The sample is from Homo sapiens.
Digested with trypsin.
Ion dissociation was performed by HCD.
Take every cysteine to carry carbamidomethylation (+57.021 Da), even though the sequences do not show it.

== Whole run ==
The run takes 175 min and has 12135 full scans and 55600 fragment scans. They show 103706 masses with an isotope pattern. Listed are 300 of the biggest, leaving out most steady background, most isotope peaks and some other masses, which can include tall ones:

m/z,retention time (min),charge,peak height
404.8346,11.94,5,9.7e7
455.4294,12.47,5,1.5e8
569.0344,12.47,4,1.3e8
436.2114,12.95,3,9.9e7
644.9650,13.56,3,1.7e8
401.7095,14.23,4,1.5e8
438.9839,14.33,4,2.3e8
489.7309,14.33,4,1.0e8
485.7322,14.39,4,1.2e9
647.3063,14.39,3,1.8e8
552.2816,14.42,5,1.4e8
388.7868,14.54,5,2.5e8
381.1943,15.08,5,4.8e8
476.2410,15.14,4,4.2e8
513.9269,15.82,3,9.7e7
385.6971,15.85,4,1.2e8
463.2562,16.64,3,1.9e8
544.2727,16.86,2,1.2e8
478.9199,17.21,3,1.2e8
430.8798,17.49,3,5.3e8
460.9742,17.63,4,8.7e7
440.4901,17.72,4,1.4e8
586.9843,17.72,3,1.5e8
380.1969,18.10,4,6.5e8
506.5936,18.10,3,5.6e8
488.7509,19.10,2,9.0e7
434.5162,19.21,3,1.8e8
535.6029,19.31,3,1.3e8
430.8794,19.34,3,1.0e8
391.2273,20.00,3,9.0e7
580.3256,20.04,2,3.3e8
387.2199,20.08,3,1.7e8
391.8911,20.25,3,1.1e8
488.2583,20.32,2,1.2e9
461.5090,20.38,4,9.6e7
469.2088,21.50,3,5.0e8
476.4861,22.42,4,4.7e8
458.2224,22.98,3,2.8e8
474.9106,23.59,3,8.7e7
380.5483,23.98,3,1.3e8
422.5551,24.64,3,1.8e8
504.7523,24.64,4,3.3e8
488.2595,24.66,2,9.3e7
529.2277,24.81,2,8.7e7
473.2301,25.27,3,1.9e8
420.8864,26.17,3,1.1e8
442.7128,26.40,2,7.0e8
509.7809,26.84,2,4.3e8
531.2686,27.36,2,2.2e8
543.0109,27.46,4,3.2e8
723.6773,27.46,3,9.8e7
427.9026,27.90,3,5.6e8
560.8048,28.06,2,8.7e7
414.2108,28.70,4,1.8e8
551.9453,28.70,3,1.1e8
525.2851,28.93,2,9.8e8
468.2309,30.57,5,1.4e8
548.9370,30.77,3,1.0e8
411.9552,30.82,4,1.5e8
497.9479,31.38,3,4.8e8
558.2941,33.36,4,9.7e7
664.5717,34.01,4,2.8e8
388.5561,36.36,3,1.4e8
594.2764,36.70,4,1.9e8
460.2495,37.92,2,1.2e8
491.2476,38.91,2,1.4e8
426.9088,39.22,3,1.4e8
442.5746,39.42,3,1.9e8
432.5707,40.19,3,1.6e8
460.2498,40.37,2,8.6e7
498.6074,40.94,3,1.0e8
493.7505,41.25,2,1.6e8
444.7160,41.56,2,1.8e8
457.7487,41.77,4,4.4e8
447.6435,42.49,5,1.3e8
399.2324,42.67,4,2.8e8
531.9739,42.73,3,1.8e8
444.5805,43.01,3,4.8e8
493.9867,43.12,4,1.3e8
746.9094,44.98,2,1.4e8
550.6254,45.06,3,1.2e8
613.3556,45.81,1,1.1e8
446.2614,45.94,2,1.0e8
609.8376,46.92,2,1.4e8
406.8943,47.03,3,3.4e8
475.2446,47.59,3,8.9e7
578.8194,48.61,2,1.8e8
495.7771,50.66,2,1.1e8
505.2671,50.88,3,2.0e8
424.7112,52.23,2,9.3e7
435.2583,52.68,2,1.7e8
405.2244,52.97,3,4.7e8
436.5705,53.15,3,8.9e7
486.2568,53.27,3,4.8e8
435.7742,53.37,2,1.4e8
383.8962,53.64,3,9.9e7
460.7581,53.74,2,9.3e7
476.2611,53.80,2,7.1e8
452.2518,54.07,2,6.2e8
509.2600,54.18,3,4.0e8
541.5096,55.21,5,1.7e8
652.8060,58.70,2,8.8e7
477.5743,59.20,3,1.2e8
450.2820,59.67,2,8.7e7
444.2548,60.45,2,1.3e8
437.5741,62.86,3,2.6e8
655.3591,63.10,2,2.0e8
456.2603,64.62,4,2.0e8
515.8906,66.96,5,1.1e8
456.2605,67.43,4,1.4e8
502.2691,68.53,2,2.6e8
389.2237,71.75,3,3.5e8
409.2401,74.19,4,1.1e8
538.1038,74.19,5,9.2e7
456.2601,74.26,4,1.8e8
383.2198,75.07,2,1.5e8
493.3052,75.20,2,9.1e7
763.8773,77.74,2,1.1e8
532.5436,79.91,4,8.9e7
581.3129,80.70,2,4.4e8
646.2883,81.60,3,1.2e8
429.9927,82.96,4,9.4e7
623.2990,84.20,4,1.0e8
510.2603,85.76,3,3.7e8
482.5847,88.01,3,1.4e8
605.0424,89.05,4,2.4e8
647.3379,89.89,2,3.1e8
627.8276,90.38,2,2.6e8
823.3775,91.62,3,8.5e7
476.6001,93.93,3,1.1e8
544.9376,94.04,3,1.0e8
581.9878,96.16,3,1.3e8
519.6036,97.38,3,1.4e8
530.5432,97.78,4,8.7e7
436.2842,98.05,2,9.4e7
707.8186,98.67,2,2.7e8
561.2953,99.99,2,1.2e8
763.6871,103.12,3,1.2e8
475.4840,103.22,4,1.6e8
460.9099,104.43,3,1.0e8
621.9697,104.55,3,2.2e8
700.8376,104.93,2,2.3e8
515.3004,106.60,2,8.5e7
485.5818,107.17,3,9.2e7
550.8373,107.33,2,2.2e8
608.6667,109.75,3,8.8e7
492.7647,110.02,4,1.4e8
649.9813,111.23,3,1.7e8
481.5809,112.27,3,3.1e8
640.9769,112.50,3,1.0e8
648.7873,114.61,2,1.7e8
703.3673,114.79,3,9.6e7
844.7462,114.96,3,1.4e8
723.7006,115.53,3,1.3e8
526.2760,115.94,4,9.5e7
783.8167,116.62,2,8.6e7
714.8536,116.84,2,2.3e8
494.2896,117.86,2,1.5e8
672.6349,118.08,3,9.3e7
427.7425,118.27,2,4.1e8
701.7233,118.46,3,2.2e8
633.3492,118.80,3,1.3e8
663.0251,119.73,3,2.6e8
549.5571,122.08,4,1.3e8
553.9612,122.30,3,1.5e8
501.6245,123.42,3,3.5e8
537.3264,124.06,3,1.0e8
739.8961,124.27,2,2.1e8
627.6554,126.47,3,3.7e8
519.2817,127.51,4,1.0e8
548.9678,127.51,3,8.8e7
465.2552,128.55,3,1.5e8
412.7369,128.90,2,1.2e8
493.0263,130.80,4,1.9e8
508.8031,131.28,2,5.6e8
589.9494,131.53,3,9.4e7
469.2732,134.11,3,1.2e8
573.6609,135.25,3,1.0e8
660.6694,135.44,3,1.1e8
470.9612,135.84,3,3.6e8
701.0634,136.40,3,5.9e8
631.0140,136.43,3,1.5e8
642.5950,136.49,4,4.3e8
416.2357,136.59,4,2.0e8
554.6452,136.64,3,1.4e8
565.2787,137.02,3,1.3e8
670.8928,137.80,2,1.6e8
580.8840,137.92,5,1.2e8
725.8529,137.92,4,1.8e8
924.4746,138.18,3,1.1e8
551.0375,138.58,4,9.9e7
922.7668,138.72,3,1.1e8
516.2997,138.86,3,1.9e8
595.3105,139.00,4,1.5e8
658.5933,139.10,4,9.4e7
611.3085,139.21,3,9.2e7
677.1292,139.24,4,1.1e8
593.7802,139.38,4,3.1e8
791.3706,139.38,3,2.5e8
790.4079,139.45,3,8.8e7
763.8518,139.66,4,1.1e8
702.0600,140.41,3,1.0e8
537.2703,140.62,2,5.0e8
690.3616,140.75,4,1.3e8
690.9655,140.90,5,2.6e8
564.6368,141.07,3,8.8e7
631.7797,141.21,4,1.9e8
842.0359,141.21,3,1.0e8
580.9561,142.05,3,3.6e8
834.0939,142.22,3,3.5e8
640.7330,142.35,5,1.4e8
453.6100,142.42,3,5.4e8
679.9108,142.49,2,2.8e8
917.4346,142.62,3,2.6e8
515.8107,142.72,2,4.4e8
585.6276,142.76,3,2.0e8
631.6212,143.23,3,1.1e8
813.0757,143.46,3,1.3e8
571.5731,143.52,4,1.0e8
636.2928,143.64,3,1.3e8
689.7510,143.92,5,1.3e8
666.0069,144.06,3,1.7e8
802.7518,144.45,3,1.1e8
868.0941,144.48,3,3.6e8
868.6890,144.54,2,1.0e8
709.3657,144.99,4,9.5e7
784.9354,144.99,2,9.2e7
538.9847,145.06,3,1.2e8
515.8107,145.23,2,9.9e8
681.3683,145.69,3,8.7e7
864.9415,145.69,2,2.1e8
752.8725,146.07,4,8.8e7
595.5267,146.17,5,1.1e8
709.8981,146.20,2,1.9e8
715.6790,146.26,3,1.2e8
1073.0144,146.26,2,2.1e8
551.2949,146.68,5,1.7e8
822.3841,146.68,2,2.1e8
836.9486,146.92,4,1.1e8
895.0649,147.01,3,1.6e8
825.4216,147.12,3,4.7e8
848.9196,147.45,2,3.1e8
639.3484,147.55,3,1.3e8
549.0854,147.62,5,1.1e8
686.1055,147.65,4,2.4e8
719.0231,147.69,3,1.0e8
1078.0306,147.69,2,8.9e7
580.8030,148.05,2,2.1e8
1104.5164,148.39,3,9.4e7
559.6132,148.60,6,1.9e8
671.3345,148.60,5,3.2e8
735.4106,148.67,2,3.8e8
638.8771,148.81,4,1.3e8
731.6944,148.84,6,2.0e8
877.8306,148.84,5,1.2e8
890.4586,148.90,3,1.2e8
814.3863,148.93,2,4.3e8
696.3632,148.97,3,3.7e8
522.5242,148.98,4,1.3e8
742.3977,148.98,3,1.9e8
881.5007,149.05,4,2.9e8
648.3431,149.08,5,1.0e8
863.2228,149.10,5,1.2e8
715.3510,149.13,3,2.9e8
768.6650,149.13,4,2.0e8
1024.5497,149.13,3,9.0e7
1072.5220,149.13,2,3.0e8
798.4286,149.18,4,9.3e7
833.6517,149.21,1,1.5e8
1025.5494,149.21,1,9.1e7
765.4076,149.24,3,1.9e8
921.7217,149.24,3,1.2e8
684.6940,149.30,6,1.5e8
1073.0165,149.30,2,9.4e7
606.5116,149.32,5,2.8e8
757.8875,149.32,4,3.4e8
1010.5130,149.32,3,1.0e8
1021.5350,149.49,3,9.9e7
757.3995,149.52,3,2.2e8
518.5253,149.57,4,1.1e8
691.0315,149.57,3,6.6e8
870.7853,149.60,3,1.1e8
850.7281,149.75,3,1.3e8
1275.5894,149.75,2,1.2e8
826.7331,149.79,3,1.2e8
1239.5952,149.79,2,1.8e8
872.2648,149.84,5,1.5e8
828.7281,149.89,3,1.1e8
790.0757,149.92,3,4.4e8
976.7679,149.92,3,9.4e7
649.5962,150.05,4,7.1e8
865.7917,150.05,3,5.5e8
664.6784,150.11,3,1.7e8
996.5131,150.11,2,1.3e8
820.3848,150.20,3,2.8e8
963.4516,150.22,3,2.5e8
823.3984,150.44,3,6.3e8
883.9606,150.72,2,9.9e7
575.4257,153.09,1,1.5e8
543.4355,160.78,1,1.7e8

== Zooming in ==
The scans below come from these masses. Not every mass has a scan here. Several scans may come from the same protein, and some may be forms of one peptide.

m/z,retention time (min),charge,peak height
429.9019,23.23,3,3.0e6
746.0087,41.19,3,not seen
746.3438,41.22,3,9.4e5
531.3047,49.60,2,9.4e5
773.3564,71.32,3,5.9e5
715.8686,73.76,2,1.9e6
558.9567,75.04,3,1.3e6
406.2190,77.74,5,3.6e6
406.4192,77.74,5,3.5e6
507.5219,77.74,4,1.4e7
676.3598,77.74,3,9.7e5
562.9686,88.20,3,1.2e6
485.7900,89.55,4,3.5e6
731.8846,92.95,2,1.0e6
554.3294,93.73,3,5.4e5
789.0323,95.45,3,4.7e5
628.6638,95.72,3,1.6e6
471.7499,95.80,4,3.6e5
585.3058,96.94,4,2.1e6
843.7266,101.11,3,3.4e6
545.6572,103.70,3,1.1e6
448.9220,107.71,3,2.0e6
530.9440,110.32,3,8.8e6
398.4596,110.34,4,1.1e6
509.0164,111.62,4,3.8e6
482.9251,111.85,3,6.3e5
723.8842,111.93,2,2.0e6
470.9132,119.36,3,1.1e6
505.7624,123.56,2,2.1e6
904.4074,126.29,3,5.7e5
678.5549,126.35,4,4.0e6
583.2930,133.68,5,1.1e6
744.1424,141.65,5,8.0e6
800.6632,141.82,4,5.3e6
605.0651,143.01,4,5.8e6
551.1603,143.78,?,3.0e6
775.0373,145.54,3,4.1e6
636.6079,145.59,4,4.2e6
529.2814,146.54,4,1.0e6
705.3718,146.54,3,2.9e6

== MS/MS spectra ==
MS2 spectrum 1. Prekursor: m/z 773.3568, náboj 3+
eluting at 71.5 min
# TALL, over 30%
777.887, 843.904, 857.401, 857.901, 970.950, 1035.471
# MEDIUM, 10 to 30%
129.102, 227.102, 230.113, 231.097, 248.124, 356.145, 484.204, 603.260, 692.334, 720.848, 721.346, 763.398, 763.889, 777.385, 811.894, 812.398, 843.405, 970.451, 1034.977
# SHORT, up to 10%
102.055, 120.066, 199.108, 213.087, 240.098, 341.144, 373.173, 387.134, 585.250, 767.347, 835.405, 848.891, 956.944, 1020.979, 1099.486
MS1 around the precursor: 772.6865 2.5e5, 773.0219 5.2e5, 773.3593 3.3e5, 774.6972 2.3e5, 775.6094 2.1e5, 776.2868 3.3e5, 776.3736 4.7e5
Annotation:
ion	m/z
y1+	120.066
y2+	248.124
y5+	603.260
b14++	692.334
b15++	720.848
b16++	777.385
b17++	857.401
b19++	970.451
b20++	1034.977
y1-H2O+	102.055
y2-H2O+	230.113
y2-NH3+	231.097
y5-H2O+	585.250
b17-NH3++	848.891
int(GPEG)	341.144
int(PEE)	356.145
int(CPE)	387.134
int(PEEQ)	484.204
b15++ M+1	721.346
b16++ M+1	777.887
b17++ M+1	857.901
b19++ M+1	970.950
b20++ M+1	1035.471
First choice: REGEGRGALSSGPEGLCPEEQT picked at isotope +2
Match probability: 90%

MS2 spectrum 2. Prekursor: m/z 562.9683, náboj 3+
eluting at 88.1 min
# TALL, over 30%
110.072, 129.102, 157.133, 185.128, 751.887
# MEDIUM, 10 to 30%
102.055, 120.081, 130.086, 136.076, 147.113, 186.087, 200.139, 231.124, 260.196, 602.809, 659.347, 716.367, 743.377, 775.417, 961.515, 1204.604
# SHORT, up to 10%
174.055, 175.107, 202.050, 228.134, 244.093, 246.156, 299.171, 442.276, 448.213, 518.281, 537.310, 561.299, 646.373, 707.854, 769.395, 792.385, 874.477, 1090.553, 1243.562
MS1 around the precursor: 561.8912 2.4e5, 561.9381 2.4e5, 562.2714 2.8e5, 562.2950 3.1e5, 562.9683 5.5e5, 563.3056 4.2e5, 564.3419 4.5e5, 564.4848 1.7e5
Annotation:
ion	m/z
y1+	147.113
y2+	260.196
y4+	518.281
y5+	646.373
y6+	775.417
y7+	874.477
y8+	961.515
y9+	1090.553
y10+	1204.604
y10++	602.809
y11++	659.347
y12++	716.367
y13++	751.887
b2+	185.128
y1-H2O+	129.102
y1-NH3+	130.086
y12-NH3++	707.854
y13-NH3++	743.377
a2+	157.133
int(AN)	186.087
int(NL-CO)	200.139
int(NL)	228.134
int(NE)	244.093
int(LAN)	299.171
Imm-E	102.055
First choice: ALANLNESVEKEELK
Match probability: 99%

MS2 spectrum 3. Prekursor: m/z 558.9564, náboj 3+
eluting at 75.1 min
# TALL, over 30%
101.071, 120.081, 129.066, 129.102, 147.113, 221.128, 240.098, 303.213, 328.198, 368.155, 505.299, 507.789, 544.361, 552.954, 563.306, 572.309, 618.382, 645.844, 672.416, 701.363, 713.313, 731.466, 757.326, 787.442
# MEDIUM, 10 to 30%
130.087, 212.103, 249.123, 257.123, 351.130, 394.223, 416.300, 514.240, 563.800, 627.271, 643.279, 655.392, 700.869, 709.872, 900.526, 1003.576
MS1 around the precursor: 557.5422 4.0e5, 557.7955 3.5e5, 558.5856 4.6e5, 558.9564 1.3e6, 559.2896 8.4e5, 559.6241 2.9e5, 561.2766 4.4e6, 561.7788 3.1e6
Annotation:
ion	m/z
y1+	147.113
y2+	303.213
y3+	416.300
y4+	544.361
y5+	672.416
y6+	787.442
y6++	394.223
y7+	900.526
y8++	507.789
y9++	572.309
y10++	645.844
y11++	709.872
b2+	257.123
y1-H2O+	129.102
y1-NH3+	130.087
y5-NH3+	655.392
y5-NH3++	328.198
y9-H2O++	563.306
y9-NH3++	563.800
y11-H2O++	700.869
y11-NH3++	701.363
b2-NH3+	240.098
b3-NH3+	368.155
b4-H2O+	514.240
b5-H2O+	643.279
b6-H2O+	757.326
a1+	101.071
p-H2O+++	552.954
Imm-F	120.081
First choice: QQQFENLDQQLRK
Match probability: 99%
Probable co-eluting peptide: LGSQLIVTASK (2+), giving y5+ 505.299, y6+ 618.382, y7+ 731.466, y10+ 1003.576

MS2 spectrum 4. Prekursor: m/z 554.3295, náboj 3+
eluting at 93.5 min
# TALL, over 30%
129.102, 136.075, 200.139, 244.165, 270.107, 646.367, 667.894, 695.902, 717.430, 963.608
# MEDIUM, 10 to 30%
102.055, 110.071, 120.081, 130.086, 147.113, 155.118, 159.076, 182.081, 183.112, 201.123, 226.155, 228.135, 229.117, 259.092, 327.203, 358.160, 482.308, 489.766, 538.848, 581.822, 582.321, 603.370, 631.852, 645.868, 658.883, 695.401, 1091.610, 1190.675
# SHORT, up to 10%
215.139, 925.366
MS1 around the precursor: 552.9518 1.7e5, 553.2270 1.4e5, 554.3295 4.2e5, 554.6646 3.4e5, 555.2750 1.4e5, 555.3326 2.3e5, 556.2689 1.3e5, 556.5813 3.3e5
Annotation:
ion	m/z
y1+	147.113
y2+	244.165
y8+	963.608
y8++	482.308
y9++	538.848
y10++	603.370
y11++	667.894
y12++	717.430
b2+	228.135
b3+	327.203
y1-H2O+	129.102
y1-NH3+	130.086
y2-H2O+	226.155
y11-H2O++	658.883
a2+	200.139
int(VE-CO)	201.123
int(VE)	229.117
int(EE)	259.092
int(VEE)	358.160
Imm-E	102.055
First choice: NLVEELPQPRKIPK
Match probability: 99%

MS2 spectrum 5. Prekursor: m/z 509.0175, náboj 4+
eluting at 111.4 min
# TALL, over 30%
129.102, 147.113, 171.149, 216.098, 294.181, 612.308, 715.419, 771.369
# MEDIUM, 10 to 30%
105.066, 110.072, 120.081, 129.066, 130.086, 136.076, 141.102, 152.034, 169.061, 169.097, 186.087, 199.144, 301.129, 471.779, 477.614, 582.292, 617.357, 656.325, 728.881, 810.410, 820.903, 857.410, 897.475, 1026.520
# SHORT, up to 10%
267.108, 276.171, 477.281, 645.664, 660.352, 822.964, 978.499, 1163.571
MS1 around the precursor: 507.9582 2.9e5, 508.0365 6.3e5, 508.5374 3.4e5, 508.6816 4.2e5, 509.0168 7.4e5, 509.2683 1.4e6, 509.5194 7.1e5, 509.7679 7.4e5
Annotation:
ion	m/z
y1+	147.113
y2+	294.181
y8+	978.499
y11++	660.352
y12++	728.881
y13++	810.410
y15+++	612.308
b2+	199.144
y1-H2O+	129.102
y1-NH3+	130.086
y2-H2O+	276.171
a2+	171.149
int(SQ)	216.098
int(HE)	267.108
int(YH)	301.129
Imm-H	110.072
Imm-F	120.081
Imm-Y	136.076
First choice: VVSQYHELVVQARDDFK
Match probability: 90%

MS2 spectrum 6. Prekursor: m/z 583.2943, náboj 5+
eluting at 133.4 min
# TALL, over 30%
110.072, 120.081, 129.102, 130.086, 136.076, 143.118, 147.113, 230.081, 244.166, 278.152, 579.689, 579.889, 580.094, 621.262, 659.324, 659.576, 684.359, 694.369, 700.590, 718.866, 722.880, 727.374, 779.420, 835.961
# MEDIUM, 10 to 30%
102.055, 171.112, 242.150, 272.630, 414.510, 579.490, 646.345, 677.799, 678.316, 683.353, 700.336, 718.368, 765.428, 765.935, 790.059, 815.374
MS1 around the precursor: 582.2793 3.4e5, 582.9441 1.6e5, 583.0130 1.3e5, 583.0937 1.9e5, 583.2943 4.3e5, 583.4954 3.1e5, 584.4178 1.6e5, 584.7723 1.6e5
Annotation:
ion	m/z
y1+	147.113
y2+	278.152
y4++	272.630
y10++	621.262
y10+++	414.510
y11++	677.799
b12++	694.369
b13++	722.880
b14++	779.420
b15++	835.961
b17+++	646.345
b18+++	684.359
b19+++	727.374
b21+++	790.059
y1-H2O+	129.102
y1-NH3+	130.086
p-H2O^5	579.490
p-NH3^5	579.689
int(GI-CO)	143.118
int(GI)	171.112
Imm-E	102.055
Imm-H	110.072
Imm-Y	136.076
p-NH3^5 M+1	579.889
p-NH3^5 M+2	580.094
First choice: LAARALIRDYEDGILHENETSHEMK picked at isotope +1
Match probability: 90%

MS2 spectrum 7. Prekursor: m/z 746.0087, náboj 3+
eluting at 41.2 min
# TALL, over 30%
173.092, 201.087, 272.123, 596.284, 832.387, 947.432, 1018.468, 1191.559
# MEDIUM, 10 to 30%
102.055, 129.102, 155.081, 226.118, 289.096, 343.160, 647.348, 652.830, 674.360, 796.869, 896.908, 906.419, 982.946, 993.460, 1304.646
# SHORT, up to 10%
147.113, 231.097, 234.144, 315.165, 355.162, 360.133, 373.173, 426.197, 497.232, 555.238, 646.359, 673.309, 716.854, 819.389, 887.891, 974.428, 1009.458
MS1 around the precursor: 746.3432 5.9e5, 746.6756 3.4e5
Annotation:
ion	m/z
y1+	147.113
y2+	234.144
y6+	647.348
y8+	819.389
y9+	906.419
y10+	993.460
y10++	497.232
y12+	1191.559
y12++	596.284
y13+	1304.646
y13++	652.830
y14++	716.854
y15++	796.869
y16++	832.387
y17++	896.908
y18++	947.432
y19++	982.946
y20++	1018.468
b2+	201.087
b3+	272.123
b4+	343.160
y1-H2O+	129.102
y7-NH3++	373.173
y20-H2O++	1009.458
b5-H2O+	426.197
b6-H2O+	555.238
a2+	173.092
a4+	315.165
int(TE)	231.097
int(CQ)	289.096
int(ACQ)	360.133
Imm-E	102.055
First choice: AEAATEACQLPTSSGDAGRESK
Match probability: 99%

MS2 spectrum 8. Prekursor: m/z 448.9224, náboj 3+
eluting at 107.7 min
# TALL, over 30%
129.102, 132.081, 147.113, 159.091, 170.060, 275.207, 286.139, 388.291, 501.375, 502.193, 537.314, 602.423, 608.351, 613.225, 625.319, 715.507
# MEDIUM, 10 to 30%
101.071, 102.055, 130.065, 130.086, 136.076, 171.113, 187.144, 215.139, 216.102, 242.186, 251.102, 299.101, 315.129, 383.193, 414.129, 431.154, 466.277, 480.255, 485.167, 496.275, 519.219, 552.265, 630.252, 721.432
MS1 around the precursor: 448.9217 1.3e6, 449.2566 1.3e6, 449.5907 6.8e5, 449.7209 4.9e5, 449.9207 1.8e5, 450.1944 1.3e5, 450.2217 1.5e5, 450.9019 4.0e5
Annotation:
ion	m/z
y1+	147.113
y2+	275.207
y3+	388.291
y4+	501.375
y5+	602.423
y6+	715.507
b3+	431.154
b4+	502.193
b5+	630.252
y1-H2O+	129.102
y1-NH3+	130.086
b5-NH3+	613.225
int(DAQ)	315.129
Imm-Q	101.071
Imm-E	102.055
Imm-W	159.091
First choice: WEDAQITLLKK
Match probability: 99%

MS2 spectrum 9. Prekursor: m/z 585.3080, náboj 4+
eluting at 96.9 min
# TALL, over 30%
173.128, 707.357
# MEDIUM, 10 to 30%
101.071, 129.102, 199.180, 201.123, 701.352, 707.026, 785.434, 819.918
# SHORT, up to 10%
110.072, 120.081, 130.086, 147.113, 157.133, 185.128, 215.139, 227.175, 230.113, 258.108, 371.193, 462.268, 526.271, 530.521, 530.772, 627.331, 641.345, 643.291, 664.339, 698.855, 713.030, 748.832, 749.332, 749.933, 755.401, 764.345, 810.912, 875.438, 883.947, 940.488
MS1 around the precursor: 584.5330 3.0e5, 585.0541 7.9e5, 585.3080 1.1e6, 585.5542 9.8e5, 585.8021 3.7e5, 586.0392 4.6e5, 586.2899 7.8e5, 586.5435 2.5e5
Annotation: no ion series assigned
First choice: none found

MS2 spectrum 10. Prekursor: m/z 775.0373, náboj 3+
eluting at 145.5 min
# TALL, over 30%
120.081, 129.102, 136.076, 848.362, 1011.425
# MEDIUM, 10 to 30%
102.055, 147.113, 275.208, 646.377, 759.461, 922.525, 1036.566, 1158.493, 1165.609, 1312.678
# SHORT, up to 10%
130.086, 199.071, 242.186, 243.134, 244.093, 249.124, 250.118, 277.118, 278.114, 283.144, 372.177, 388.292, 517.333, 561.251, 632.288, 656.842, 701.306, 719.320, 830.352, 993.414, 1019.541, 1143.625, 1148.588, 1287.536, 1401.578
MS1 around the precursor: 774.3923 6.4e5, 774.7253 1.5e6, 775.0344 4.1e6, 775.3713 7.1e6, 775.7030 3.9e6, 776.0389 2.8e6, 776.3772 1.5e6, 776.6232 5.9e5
Annotation:
ion	m/z
y1+	147.113
y2+	275.208
y3+	388.292
y4+	517.333
y5+	646.377
y6+	759.461
y7+	922.525
y8+	1036.566
y9+	1165.609
y10+	1312.678
y10++	656.842
b5+	561.251
b6+	632.288
b7+	719.320
b8+	848.362
b9+	1011.425
b10+	1158.493
b11+	1287.536
b12+	1401.578
y1-H2O+	129.102
y1-NH3+	130.086
y8-NH3+	1019.541
y9-NH3+	1148.588
b8-H2O+	830.352
b9-H2O+	993.414
int(LK)	242.186
int(IE)	243.134
int(EN)	244.093
int(FE-CO)	249.124
int(NY-CO)	250.118
int(FE)	277.118
int(NY)	278.114
int(IEE)	372.177
Imm-E	102.055
Imm-F	120.081
Imm-Y	136.076
First choice: KTSEDASEYFENYIEELKK
Match probability: 99%

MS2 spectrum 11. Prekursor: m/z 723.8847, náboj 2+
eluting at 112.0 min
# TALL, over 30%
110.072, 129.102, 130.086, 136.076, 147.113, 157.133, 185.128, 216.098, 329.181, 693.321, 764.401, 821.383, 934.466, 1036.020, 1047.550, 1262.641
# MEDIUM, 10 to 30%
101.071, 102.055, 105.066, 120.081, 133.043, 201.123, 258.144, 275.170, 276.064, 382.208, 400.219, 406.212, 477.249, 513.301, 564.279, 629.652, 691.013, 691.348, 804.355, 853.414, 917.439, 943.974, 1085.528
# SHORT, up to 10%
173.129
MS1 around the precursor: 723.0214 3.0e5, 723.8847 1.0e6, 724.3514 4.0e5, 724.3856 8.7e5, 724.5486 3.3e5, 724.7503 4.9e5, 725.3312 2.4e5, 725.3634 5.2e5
Annotation:
ion	m/z
y1+	147.113
y2+	275.170
y3+	406.212
y4+	477.249
y5+	564.279
y6+	693.321
y7+	821.383
y8+	934.466
y9+	1047.550
y11+	1262.641
b2+	185.128
b4+	400.219
b5+	513.301
y1-H2O+	129.102
y1-NH3+	130.086
y2-NH3+	258.144
y7-NH3+	804.355
y8-NH3+	917.439
b4-H2O+	382.208
a2+	157.133
int(IS-CO)	173.129
int(IS)	201.123
int(SQ)	216.098
int(ISQ)	329.181
Imm-Q	101.071
Imm-E	102.055
First choice: AISQILQESAMQK
Match probability: 99%

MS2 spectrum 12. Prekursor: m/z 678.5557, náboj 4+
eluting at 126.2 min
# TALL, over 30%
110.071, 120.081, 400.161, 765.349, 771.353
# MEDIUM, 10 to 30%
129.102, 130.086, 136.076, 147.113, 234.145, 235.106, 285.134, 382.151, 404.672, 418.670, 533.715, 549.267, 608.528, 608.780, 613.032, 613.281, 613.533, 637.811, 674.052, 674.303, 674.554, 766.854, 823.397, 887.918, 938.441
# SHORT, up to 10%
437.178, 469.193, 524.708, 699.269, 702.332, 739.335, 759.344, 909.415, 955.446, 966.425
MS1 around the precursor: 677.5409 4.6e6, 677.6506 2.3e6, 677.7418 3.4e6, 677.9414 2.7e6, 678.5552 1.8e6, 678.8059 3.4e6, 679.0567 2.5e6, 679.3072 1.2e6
Annotation:
ion	m/z
y1+	147.113
y2+	234.145
y8+	955.446
y10++	637.811
y11++	702.332
y12++	766.854
y13++	823.397
y13+++	549.267
y14++	887.918
y15++	938.441
y19+++	771.353
y20++++	613.032
b3+	400.161
b6+	699.269
b7++	418.670
b8++	469.193
b9++	533.715
y1-H2O+	129.102
y1-NH3+	130.086
b3-H2O+	382.151
b9-H2O++	524.708
a2+	235.106
p-H2O++++	674.052
p-NH3++++	674.303
int(FH)	285.134
int(HPSD)	437.178
Imm-H	110.071
Imm-F	120.081
Imm-Y	136.076
y20++++ M+1	613.281
y20++++ M+2	613.533
p-NH3++++ M+1	674.554
First choice: DFHPSDHTELEEYRPEFSNFSK
Match probability: 99%

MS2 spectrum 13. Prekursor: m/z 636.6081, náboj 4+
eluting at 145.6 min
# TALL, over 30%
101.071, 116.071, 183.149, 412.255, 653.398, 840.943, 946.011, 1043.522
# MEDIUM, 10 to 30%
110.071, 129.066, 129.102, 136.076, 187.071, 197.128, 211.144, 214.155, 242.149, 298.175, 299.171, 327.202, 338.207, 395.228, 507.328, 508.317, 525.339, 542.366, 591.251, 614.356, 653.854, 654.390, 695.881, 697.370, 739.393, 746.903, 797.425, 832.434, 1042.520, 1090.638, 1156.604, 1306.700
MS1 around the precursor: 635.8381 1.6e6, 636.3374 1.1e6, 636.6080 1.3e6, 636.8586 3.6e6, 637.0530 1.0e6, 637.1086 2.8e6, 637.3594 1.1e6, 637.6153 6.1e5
Annotation:
ion	m/z
y5+	591.251
y11+	1306.700
y11++	653.854
y12++	697.370
y13++	746.903
y14++	797.425
y15++	840.943
y17++	946.011
b2+	242.149
b4+	412.255
b5+	525.339
b6+	653.398
y2-NH3+	187.071
y15-NH3++	832.434
b3-NH3+	338.207
b4-NH3+	395.228
b5-H2O+	507.328
b5-NH3+	508.317
a1+	101.071
a2+	214.155
int(PI-CO)	183.149
int(PI)	211.144
int(PIS)	298.175
int(GLQ)	299.171
Imm-H	110.071
Imm-Y	136.076
First choice: QLLGLQPISTVSPLHRVLHYSQG
Match probability: 90%

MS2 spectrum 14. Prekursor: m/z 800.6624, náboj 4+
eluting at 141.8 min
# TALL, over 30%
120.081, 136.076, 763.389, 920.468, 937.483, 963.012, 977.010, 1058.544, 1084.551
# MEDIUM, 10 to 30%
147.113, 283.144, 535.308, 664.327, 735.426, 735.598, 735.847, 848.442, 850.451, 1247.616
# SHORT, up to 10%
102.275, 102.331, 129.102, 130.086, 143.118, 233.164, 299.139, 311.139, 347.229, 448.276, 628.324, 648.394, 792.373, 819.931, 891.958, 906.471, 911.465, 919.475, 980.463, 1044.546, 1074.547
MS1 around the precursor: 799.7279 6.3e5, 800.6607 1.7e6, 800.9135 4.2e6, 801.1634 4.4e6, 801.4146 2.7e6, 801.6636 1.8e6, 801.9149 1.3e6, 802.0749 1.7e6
Annotation:
ion	m/z
y1+	147.113
y3+	347.229
y4+	448.276
y5+	535.308
y6+	648.394
y7+	735.426
y8+	850.451
y9+	937.483
y10+	1084.551
y11+	1247.616
b11++	628.324
b14++	763.389
b15++	819.931
b16++	848.442
b17++	891.958
b18++	920.468
b19++	977.010
b20++	1058.544
y1-H2O+	129.102
y1-NH3+	130.086
y9-H2O+	919.475
b18-H2O++	911.465
int(YF-CO)	283.144
int(YF)	311.139
Imm-F	120.081
Imm-Y	136.076
First choice: VVEDRGVQRTDVGNLGSGIYFSDSLSTSIK
Match probability: 99%

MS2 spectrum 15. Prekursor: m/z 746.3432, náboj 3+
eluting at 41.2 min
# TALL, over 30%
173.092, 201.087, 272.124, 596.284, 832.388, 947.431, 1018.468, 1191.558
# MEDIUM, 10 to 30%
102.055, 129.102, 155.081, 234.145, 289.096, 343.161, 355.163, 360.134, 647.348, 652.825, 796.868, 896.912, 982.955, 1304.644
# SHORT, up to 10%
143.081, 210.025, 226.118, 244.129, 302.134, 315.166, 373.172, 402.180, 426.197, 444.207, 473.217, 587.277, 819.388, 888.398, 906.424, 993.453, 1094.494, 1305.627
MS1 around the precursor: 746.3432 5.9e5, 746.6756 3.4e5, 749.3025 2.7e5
Annotation:
ion	m/z
y2+	234.145
y6+	647.348
y8+	819.388
y9+	906.424
y10+	993.453
y11+	1094.494
y12+	1191.558
y12++	596.284
y13+	1304.644
y13++	652.825
y15++	796.868
y16++	832.388
y17++	896.912
y18++	947.431
y19++	982.955
y20++	1018.468
b2+	201.087
b3+	272.124
b4+	343.161
b5+	444.207
y1-H2O+	129.102
y7-NH3++	373.172
y12-H2O++	587.277
y17-NH3++	888.398
b5-H2O+	426.197
a2+	173.092
a3+	244.129
a4+	315.166
int(AA)	143.081
int(CQ)	289.096
int(ATE)	302.134
int(ACQ)	360.134
int(CQL)	402.180
int(ACQL)	473.217
Imm-E	102.055
First choice: AEAATEACQLPTSSGDAGRESK picked at isotope +1
Match probability: 99%

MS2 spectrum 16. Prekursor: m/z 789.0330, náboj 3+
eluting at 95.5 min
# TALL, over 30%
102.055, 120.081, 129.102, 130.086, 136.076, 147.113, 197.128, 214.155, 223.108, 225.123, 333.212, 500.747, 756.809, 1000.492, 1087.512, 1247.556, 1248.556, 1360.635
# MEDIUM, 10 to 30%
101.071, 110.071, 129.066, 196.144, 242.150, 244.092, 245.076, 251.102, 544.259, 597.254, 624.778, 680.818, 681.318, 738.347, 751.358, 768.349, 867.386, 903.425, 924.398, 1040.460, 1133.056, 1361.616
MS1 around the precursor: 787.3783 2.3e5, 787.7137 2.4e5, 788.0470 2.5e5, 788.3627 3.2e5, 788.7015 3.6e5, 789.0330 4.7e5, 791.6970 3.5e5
Annotation:
ion	m/z
y1+	147.113
y3+	333.212
y8+	903.425
y9+	1000.492
y9++	500.747
y10+	1087.512
y10++	544.259
y11+	1247.556
y12+	1360.635
y12++	680.818
b2+	242.150
y1-H2O+	129.102
y1-NH3+	130.086
b2-NH3+	225.123
b5-H2O+	597.254
a1+	101.071
a2+	214.155
int(ED)	245.076
Imm-E	102.055
Imm-H	110.071
y12++ M+1	681.318
y11+ M+1	1248.556
First choice: QIEDQ(+0.98)MTRLCSPSCHSVSVK picked at isotope +2
Match probability: 65%
Not ruled out: QIEDQMTRLCSPSCHSVSVK picked at isotope +3 - 15%; Q(+0.98)IEDQMTRLCSPSCHSVSVK picked at isotope +2 - 5%
Deamidation and a 13C precursor both add about 1 Da.

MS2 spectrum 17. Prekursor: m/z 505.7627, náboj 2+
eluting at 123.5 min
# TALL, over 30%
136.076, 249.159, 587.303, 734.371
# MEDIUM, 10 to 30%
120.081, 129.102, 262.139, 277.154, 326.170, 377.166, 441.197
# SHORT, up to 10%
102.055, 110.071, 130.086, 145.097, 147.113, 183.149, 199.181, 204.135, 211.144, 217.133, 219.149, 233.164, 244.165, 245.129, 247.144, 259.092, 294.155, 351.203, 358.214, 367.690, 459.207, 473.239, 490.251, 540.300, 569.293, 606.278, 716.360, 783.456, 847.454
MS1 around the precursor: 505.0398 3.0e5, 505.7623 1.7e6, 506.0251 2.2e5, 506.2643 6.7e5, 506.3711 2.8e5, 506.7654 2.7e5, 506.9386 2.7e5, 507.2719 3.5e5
Annotation:
ion	m/z
y1+	147.113
y2+	262.139
y3+	377.166
y4+	490.251
y5+	587.303
y5++	294.155
y6+	734.371
y6++	367.690
y7+	847.454
b2+	277.154
y1-H2O+	129.102
y1-NH3+	130.086
y5-H2O+	569.293
y6-H2O+	716.360
a2+	249.159
int(PL-CO)	183.149
int(PL)	211.144
int(FP-CO)	217.133
int(FP)	245.129
int(PLD)	326.170
int(IFP)	358.214
int(PLDD)	441.197
int(FPLD)	473.239
Imm-F	120.081
Imm-Y	136.076
First choice: YIFPLDDK
Match probability: 99%

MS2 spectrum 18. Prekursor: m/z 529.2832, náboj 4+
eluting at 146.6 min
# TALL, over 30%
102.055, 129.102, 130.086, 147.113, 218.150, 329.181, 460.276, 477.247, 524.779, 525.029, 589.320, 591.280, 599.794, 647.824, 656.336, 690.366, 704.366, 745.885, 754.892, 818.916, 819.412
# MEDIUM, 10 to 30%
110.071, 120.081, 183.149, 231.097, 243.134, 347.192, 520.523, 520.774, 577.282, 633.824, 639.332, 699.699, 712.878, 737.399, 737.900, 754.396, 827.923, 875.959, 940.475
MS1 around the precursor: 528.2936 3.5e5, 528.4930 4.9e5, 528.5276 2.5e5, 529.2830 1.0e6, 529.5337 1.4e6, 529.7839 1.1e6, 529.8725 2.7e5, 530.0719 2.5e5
Annotation:
ion	m/z
y1+	147.113
y2+	218.150
y3+	347.192
y4+	460.276
y5+	589.320
y6+	690.366
b9++	599.794
b10++	656.336
b11++	712.878
b13++	827.923
y1-H2O+	129.102
y1-NH3+	130.086
y3-H2O+	329.181
b9-NH3++	591.280
b10-NH3++	647.824
b11-NH3++	704.366
b12-H2O++	754.396
b12-NH3++	754.892
b13-H2O++	818.916
b13-NH3++	819.412
b14-NH3++	875.959
b15-NH3++	940.475
p-H2O++++	524.779
p-NH3++++	525.029
int(TE)	231.097
int(EL)	243.134
Imm-E	102.055
First choice: QQREEELREILTELEAK
Match probability: 99%

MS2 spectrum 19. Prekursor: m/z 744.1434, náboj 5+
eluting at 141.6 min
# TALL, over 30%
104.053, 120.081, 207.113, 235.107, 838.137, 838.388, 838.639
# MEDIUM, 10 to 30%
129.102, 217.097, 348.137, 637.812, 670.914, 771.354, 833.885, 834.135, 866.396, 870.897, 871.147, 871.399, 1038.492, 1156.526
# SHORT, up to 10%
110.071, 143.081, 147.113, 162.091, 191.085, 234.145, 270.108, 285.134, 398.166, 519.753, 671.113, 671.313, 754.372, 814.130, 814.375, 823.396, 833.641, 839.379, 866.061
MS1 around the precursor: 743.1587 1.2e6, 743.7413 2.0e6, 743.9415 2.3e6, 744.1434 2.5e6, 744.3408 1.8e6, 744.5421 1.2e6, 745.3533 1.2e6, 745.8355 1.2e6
Annotation:
ion	m/z
y1+	147.113
y2+	234.145
y10++	637.812
y13++	823.396
y21+++	866.061
b2+	235.107
b20++	1156.526
b20+++	771.354
y1-H2O+	129.102
b2-H2O+	217.097
b3-H2O+	348.137
a2+	207.113
int(PGD)	270.108
int(FH)	285.134
int(PGDQ)	398.166
Imm-M	104.053
Imm-H	110.071
Imm-F	120.081
y21+++ M+1	866.396
First choice: FSMPGDQIKDFHPSDHTELEEYRPEFSNFSK picked at isotope +2
Match probability: 60%

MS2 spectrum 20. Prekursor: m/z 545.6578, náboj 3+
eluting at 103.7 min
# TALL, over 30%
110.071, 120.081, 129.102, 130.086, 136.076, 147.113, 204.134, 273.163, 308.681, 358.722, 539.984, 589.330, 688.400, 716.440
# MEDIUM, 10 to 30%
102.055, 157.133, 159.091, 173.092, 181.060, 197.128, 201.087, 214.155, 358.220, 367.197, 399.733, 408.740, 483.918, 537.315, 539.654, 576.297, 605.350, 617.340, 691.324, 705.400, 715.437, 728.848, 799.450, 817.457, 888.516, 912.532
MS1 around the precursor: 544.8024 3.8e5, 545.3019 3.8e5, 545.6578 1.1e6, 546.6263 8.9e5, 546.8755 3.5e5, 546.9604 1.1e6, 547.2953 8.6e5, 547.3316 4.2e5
Annotation:
ion	m/z
y1+	147.113
y5+	589.330
y6+	688.400
y8+	888.516
y11++	605.350
y1-H2O+	129.102
y1-NH3+	130.086
b5-H2O++	273.163
b6-NH3+	617.340
b6-H2O++	308.681
b8-NH3+	817.457
b8-H2O++	408.740
a2+	214.155
p-H2O+++	539.654
p-NH3+++	539.984
Imm-E	102.055
Imm-H	110.071
First choice: QIALHALSLVGEKQK
Match probability: 90%

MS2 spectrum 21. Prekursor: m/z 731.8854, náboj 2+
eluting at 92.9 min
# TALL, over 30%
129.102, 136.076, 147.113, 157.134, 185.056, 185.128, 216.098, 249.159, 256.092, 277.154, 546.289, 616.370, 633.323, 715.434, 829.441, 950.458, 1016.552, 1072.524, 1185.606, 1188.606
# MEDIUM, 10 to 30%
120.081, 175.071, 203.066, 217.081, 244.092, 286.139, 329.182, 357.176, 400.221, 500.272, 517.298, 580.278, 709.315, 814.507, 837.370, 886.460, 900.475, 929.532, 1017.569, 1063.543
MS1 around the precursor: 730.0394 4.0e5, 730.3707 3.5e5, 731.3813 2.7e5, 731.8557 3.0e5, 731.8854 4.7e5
Compared with scan 11, the neutral mass is about 16.00 Da heavier. Recurring here: that scan's b2+, b4+ and y1+. Moved by the same mass: scan 11's y5+ to 580.278, y6+ to 709.315, y7+ to 837.370, y8+ to 950.458, y9+ to 1063.543.
Annotation:
ion	m/z
y1+	147.113
y5+	580.278
y6+	709.315
y7+	837.370
y8+	950.458
y9+	1063.543
b2+	185.128
b4+	400.221
b11+	1188.606
y1-H2O+	129.102
y8-CH4SO+	886.460
a2+	157.134
int(ISQ)	329.182
First choice: AISQILQESAM(+15.99)QK
Match probability: 95%
Probable co-eluting peptide: YLLGDAPVSPSSQK (2+), giving b2+ 277.154, y5+ 546.289, b6+ 633.323, b8+ 829.441, y9+ 900.475, y11+ 1072.524, y12+ 1185.606

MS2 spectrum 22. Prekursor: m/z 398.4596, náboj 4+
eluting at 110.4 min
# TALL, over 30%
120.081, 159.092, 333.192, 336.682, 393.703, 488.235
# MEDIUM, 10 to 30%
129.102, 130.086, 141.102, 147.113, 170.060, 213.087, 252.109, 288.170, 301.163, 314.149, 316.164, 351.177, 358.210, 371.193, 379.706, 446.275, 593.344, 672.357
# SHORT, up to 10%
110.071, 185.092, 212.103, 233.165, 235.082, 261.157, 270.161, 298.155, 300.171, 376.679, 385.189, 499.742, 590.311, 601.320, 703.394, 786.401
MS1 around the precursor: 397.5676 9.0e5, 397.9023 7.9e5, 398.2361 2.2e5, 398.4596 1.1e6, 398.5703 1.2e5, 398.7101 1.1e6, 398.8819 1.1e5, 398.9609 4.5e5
Annotation:
ion	m/z
y1+	147.113
y2+	333.192
y3+	446.275
y4+	593.344
b2+	252.109
b3+	351.177
b4+	488.235
b5+	601.320
b5++	301.163
b6+	672.357
b6++	336.682
b7+	786.401
b7++	393.703
b9++	499.742
y1-H2O+	129.102
y1-NH3+	130.086
y2-NH3+	316.164
b2-NH3+	235.082
b7-NH3++	385.189
int(PD-CO)	185.092
int(NP)	212.103
int(PD)	213.087
int(FI-CO)	233.165
int(FI)	261.157
int(IW)	300.171
Imm-H	110.071
Imm-F	120.081
Imm-W	159.092
First choice: NHVHIANPDFIWK
Match probability: 99%

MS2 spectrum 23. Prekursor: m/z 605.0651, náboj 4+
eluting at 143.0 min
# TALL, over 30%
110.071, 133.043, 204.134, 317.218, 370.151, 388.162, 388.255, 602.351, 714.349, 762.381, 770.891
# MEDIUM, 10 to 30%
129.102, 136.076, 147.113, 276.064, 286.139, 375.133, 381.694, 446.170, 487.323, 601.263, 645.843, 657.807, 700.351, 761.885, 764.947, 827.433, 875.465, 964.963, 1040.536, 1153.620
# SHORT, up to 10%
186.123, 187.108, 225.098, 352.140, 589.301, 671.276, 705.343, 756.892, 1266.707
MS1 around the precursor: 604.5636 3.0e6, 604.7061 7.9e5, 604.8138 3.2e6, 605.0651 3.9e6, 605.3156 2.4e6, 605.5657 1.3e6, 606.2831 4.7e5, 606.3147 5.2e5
Annotation:
ion	m/z
y1+	147.113
y2+	204.134
y3+	317.218
y4+	388.255
y5+	487.323
y6+	602.351
y7+	762.381
y7++	381.694
y8+	875.465
y14++	764.947
b3+	388.162
b6+	671.276
b11++	601.263
b12++	657.807
b13++	714.349
b14++	770.891
b15++	827.433
b17++	964.963
b19+++	700.351
y1-H2O+	129.102
y2-H2O+	186.123
y2-NH3+	187.108
b3-H2O+	370.151
b13-H2O++	705.343
b14-H2O++	761.885
int(SH)	225.098
int(CD)	276.064
int(DVA)	286.139
int(CDV)	375.133
int(CDVA)	446.170
Imm-H	110.071
Imm-C(cam)	133.043
Imm-Y	136.076
First choice: YSHPGETDGTRLLLICDVALGK picked at isotope +2
Match probability: 99%

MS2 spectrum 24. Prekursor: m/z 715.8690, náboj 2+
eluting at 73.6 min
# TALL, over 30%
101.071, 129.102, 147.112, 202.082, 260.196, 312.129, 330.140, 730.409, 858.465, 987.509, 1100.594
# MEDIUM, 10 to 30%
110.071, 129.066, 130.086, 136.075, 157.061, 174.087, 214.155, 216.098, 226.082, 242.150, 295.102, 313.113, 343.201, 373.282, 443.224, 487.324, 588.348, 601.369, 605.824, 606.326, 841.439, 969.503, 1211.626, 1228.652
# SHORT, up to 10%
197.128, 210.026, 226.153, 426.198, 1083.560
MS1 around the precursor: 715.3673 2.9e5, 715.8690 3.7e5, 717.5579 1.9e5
Annotation: no ion series assigned
First choice: unidentified
A peptide near this m/z would explain some peaks: NSQLEQENNLLK (2+), giving y1+ 147.112, b2+ 202.082, y2+ 260.196, b3+ 330.140, y3+ 373.282, b4+ 443.224, y4+ 487.324, y5+ 601.369, y6+ 730.409, y7+ 858.465, y8+ 987.509, y9+ 1100.594, y10+ 1228.652

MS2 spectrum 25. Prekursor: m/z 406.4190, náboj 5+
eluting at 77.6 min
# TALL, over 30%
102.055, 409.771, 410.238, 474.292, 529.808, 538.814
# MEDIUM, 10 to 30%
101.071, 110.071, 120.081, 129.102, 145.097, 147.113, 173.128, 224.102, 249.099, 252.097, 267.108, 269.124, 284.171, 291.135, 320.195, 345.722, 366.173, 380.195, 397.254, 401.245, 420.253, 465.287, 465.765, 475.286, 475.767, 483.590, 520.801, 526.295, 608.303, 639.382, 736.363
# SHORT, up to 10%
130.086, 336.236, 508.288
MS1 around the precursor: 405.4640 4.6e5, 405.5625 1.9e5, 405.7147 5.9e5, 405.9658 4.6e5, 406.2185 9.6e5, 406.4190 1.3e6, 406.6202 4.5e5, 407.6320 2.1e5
Annotation:
ion	m/z
y1+	147.113
y5++	336.236
y6++	409.771
y7++	474.292
y8++	538.814
b3+	380.195
b5+	608.303
b6+	736.363
y1-H2O+	129.102
y1-NH3+	130.086
y7-H2O++	465.287
y8-H2O++	529.808
int(EH-H2O)	249.099
int(EH)	267.108
Imm-Q	101.071
Imm-E	102.055
Imm-H	110.071
Imm-F	120.081
First choice: IEHVEQNTEEFLRVRK picked at isotope +1
Match probability: 98%

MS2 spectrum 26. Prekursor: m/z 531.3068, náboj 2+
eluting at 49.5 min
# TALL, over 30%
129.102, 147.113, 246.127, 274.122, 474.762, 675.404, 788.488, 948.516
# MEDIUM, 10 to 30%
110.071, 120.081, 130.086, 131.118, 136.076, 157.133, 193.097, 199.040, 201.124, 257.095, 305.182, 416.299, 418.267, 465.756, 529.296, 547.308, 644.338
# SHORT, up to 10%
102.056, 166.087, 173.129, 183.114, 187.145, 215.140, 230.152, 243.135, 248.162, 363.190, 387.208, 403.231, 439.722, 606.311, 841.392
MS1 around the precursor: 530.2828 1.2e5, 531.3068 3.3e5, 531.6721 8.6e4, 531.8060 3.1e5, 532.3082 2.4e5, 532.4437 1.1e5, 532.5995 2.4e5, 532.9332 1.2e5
Annotation:
ion	m/z
y1+	147.113
y2+	248.162
y3+	305.182
y4+	418.267
y5+	547.308
y6+	675.404
y7+	788.488
y8+	948.516
y8++	474.762
b2+	274.122
b3+	387.208
b5+	644.338
y1-H2O+	129.102
y1-NH3+	130.086
y2-H2O+	230.152
y4-NH3++	201.124
y5-H2O+	529.296
y8-H2O++	465.756
a2+	246.127
int(EI-CO)	215.140
int(EI)	243.135
Imm-E	102.056
First choice: ICIKEIGTK
Match probability: 99%

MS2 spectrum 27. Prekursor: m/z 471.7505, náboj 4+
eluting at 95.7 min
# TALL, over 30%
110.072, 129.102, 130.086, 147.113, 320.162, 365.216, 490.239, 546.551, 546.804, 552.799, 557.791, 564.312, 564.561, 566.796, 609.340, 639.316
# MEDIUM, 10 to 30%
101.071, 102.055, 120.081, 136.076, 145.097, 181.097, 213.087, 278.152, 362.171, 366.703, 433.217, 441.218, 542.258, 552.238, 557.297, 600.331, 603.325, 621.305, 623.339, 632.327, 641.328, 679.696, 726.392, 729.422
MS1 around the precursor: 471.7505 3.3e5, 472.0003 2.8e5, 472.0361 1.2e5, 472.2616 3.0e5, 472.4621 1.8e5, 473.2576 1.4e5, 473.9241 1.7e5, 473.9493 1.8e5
Annotation:
ion	m/z
y1+	147.113
y2+	278.152
y3+	441.218
y4+	542.258
y5+	639.316
y5++	320.162
y11++	641.328
y13++	726.392
b3+	433.217
b4+	490.239
b5+	603.325
b10++	566.796
b11++	623.339
y1-H2O+	129.102
y1-NH3+	130.086
y5-H2O+	621.305
y11-H2O++	632.327
b10-H2O++	557.791
int(PTY)	362.171
Imm-Q	101.071
Imm-E	102.055
Imm-F	120.081
Imm-Y	136.076
First choice: RFEGLTQRGSIPTYMK
Match probability: 99%

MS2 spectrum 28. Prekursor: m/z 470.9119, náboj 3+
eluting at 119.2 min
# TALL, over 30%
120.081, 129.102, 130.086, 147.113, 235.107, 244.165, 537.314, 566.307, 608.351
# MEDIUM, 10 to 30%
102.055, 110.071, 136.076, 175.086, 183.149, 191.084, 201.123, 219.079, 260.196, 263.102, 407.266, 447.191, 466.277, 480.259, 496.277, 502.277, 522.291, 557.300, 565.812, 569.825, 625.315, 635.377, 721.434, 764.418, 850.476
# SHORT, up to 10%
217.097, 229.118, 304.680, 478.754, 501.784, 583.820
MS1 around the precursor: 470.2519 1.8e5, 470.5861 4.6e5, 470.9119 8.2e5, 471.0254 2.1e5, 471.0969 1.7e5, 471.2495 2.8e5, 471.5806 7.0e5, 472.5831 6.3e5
Annotation:
ion	m/z
y1+	147.113
y2+	260.196
y3+	407.266
y4+	522.291
y5+	635.377
y6+	764.418
b2+	263.102
y1-H2O+	129.102
y1-NH3+	130.086
y8-H2O++	501.784
y8-NH3++	502.277
y9-H2O++	565.812
y9-NH3++	566.307
a2+	235.107
int(LD-CO)	201.123
int(LD)	229.118
Imm-E	102.055
Imm-F	120.081
First choice: DFQQKELDFIK
Match probability: 99%
Probable co-eluting peptide: M(+15.99)ALDIEIAAYRK (3+), giving b2+ 219.079, b4+ 447.191, y3+ 466.277, y4+ 537.314, y5+ 608.351, y6+ 721.434, y7+ 850.476

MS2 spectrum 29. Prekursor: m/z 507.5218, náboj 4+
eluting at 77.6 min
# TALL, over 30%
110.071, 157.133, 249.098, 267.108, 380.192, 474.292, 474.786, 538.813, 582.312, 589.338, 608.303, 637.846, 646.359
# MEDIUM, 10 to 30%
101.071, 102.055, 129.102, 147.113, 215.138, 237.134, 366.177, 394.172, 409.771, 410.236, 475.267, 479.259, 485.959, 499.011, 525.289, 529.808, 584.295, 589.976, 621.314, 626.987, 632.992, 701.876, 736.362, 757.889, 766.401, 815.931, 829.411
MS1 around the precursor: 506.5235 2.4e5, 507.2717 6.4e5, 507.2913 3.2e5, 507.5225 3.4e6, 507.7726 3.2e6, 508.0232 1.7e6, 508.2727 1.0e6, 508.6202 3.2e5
Annotation:
ion	m/z
y1+	147.113
y6++	409.771
y7++	474.292
y8++	538.813
y9++	589.338
y10++	646.359
b3+	380.192
b4+	479.259
b5+	608.303
b6+	736.362
y1-H2O+	129.102
y8-H2O++	529.808
y10-NH3++	637.846
y11-NH3++	701.876
y12-NH3++	766.401
y13-NH3++	815.931
a2+	215.138
int(HV)	237.134
int(EH-H2O)	249.098
int(EH)	267.108
int(EHV)	366.177
Imm-Q	101.071
Imm-E	102.055
Imm-H	110.071
First choice: IEHVEQNTEEFLRVRK
Match probability: 99%

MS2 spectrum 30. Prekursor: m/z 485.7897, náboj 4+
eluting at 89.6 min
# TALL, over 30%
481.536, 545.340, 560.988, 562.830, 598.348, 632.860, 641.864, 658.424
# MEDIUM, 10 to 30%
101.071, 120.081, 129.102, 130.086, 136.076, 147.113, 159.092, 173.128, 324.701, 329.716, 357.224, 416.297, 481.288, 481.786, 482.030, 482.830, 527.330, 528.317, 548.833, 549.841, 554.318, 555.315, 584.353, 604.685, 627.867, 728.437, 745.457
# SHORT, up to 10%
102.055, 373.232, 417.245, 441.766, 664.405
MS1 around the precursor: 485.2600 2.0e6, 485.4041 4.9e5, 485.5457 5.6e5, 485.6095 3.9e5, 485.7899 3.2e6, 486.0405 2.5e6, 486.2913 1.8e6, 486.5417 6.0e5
Annotation:
ion	m/z
y3+	416.297
y4+	545.340
y5+	658.424
y5++	329.716
y4-H2O+	527.330
y4-NH3+	528.317
p-H2O++++	481.288
p-NH3++++	481.536
Imm-Q	101.071
Imm-E	102.055
p-NH3++++ M+1	481.786
First choice: LIETELLQLTQLELKR
Match probability: 60%

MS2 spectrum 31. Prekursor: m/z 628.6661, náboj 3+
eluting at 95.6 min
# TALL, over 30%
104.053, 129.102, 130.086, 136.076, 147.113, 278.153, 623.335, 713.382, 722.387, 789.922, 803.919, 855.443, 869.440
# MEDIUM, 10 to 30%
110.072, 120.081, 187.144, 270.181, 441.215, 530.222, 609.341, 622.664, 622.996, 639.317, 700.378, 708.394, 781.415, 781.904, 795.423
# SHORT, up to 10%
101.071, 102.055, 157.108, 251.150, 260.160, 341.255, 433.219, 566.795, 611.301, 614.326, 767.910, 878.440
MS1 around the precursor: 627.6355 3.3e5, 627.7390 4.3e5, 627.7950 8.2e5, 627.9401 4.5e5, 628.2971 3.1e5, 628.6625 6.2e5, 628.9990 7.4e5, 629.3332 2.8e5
The same neutral mass as scan 27, in a different charge state and at about the same time. The peaks in common include that scan's b3+, b10++, b11++, y1+, y2+, y3+ and y5+.
Annotation:
ion	m/z
y1+	147.113
y2+	278.153
y3+	441.215
y5+	639.317
b3+	433.219
b10++	566.795
b11++	623.335
b13++	722.387
b14++	803.919
b15++	869.440
y1-H2O+	129.102
y1-NH3+	130.086
y8-H2O+	878.440
y14-H2O++	781.904
y15-H2O++	855.443
b13-H2O++	713.382
p-H2O+++	622.664
Imm-Q	101.071
Imm-E	102.055
Imm-M	104.053
Imm-F	120.081
Imm-Y	136.076
p-H2O+++ M+1	622.996
First choice: RFEGLTQRGSIPTYMK
Match probability: 90%

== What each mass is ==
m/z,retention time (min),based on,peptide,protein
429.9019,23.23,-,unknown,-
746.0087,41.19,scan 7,AEAATEACQLPTSSGDAGRESK,DCUN1D3
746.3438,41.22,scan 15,AEAATEACQLPTSSGDAGRESK picked at isotope +1,DCUN1D3
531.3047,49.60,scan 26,ICIKEIGTK,PARP4
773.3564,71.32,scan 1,REGEGRGALSSGPEGLCPEEQT picked at isotope +2,DCUN1D3
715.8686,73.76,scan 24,unknown,-
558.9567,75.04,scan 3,QQQFENLDQQLRK,SNX2
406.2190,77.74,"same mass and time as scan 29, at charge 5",IEHVEQNTEEFLRVRK,PARP4
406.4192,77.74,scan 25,IEHVEQNTEEFLRVRK picked at isotope +1,PARP4
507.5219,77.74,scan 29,IEHVEQNTEEFLRVRK,PARP4
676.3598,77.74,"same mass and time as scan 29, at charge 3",IEHVEQNTEEFLRVRK,PARP4
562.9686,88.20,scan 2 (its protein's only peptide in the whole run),ALANLNESVEKEELK,PTPDC1 (rests on one peptide)
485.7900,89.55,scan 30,LIETELLQLTQLELKR (uncertain),"LRSAM1, if the peptide is right"
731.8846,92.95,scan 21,AISQILQESAM(+15.99)QK,LRSAM1
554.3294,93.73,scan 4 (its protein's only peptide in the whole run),NLVEELPQPRKIPK,MRPL13 (rests on one peptide)
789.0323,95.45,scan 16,QIEDQ(+0.98)MTRLCSPSCHSVSVK picked at isotope +2 (uncertain),PARP4
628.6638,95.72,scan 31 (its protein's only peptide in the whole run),RFEGLTQRGSIPTYMK,STK38L (rests on one peptide)
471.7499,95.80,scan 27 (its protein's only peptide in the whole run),RFEGLTQRGSIPTYMK,STK38L (rests on one peptide)
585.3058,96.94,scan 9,unknown,-
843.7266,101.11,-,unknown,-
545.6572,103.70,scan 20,QIALHALSLVGEKQK,PARP4
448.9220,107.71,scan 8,WEDAQITLLKK,SNX2
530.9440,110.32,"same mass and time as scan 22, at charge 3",NHVHIANPDFIWK,PARP4
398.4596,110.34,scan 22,NHVHIANPDFIWK,PARP4
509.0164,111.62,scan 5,VVSQYHELVVQARDDFK,IMMT
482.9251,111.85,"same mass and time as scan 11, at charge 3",AISQILQESAMQK,LRSAM1
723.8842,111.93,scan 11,AISQILQESAMQK,LRSAM1
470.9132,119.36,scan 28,DFQQKELDFIK,PPP1R9A
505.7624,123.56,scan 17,YIFPLDDK,PARP4
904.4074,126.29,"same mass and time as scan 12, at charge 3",DFHPSDHTELEEYRPEFSNFSK,PARP4
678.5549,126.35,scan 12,DFHPSDHTELEEYRPEFSNFSK,PARP4
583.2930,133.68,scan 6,LAARALIRDYEDGILHENETSHEMK picked at isotope +1,PARP4
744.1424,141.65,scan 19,FSMPGDQIKDFHPSDHTELEEYRPEFSNFSK picked at isotope +2 (uncertain),"PARP4, if the peptide is right"
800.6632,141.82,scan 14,VVEDRGVQRTDVGNLGSGIYFSDSLSTSIK,PARP4
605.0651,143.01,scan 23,YSHPGETDGTRLLLICDVALGK picked at isotope +2,PARP4
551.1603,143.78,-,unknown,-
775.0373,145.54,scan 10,KTSEDASEYFENYIEELKK,PARP4
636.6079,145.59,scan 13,QLLGLQPISTVSPLHRVLHYSQG,PARP4
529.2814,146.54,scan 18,QQREEELREILTELEAK,LRSAM1
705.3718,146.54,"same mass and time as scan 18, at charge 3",QQREEELREILTELEAK,LRSAM1

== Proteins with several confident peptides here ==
- Scans 1, 7 and 15: 2 peptides of DCN1-like protein 3 (DCUN1D3, Q8IWE4). These scans cover residues 59-80 and 283-304 of its 304 residues.
- Scans 3 and 8: 2 peptides of Sorting nexin-2 (SNX2, O60749). These scans cover residues 310-322 and 417-427 of its 519 residues.
- Scans 6, 10, 12, 13, 14, 16, 17, 20, 22, 23, 25, 26 and 29: 12 peptides of Protein mono-ADP-ribosyltransferase PARP4 (PARP4, Q9UKK3). These scans cover residues 67-79, 206-224, 382-397, 458-509, 573-594, 657-664, 772-780, 897-911, 1038-1057, 1127-1151 and 1702-1724 of its 1724 residues. Scan 19 may belong here too.
- Scans 11, 18 and 21: 2 peptides of E3 ubiquitin-protein ligase LRSAM1 (LRSAM1, Q6UWE0). These scans cover residues 442-454 and 523-539 of its 723 residues. Scan 30 may belong here too.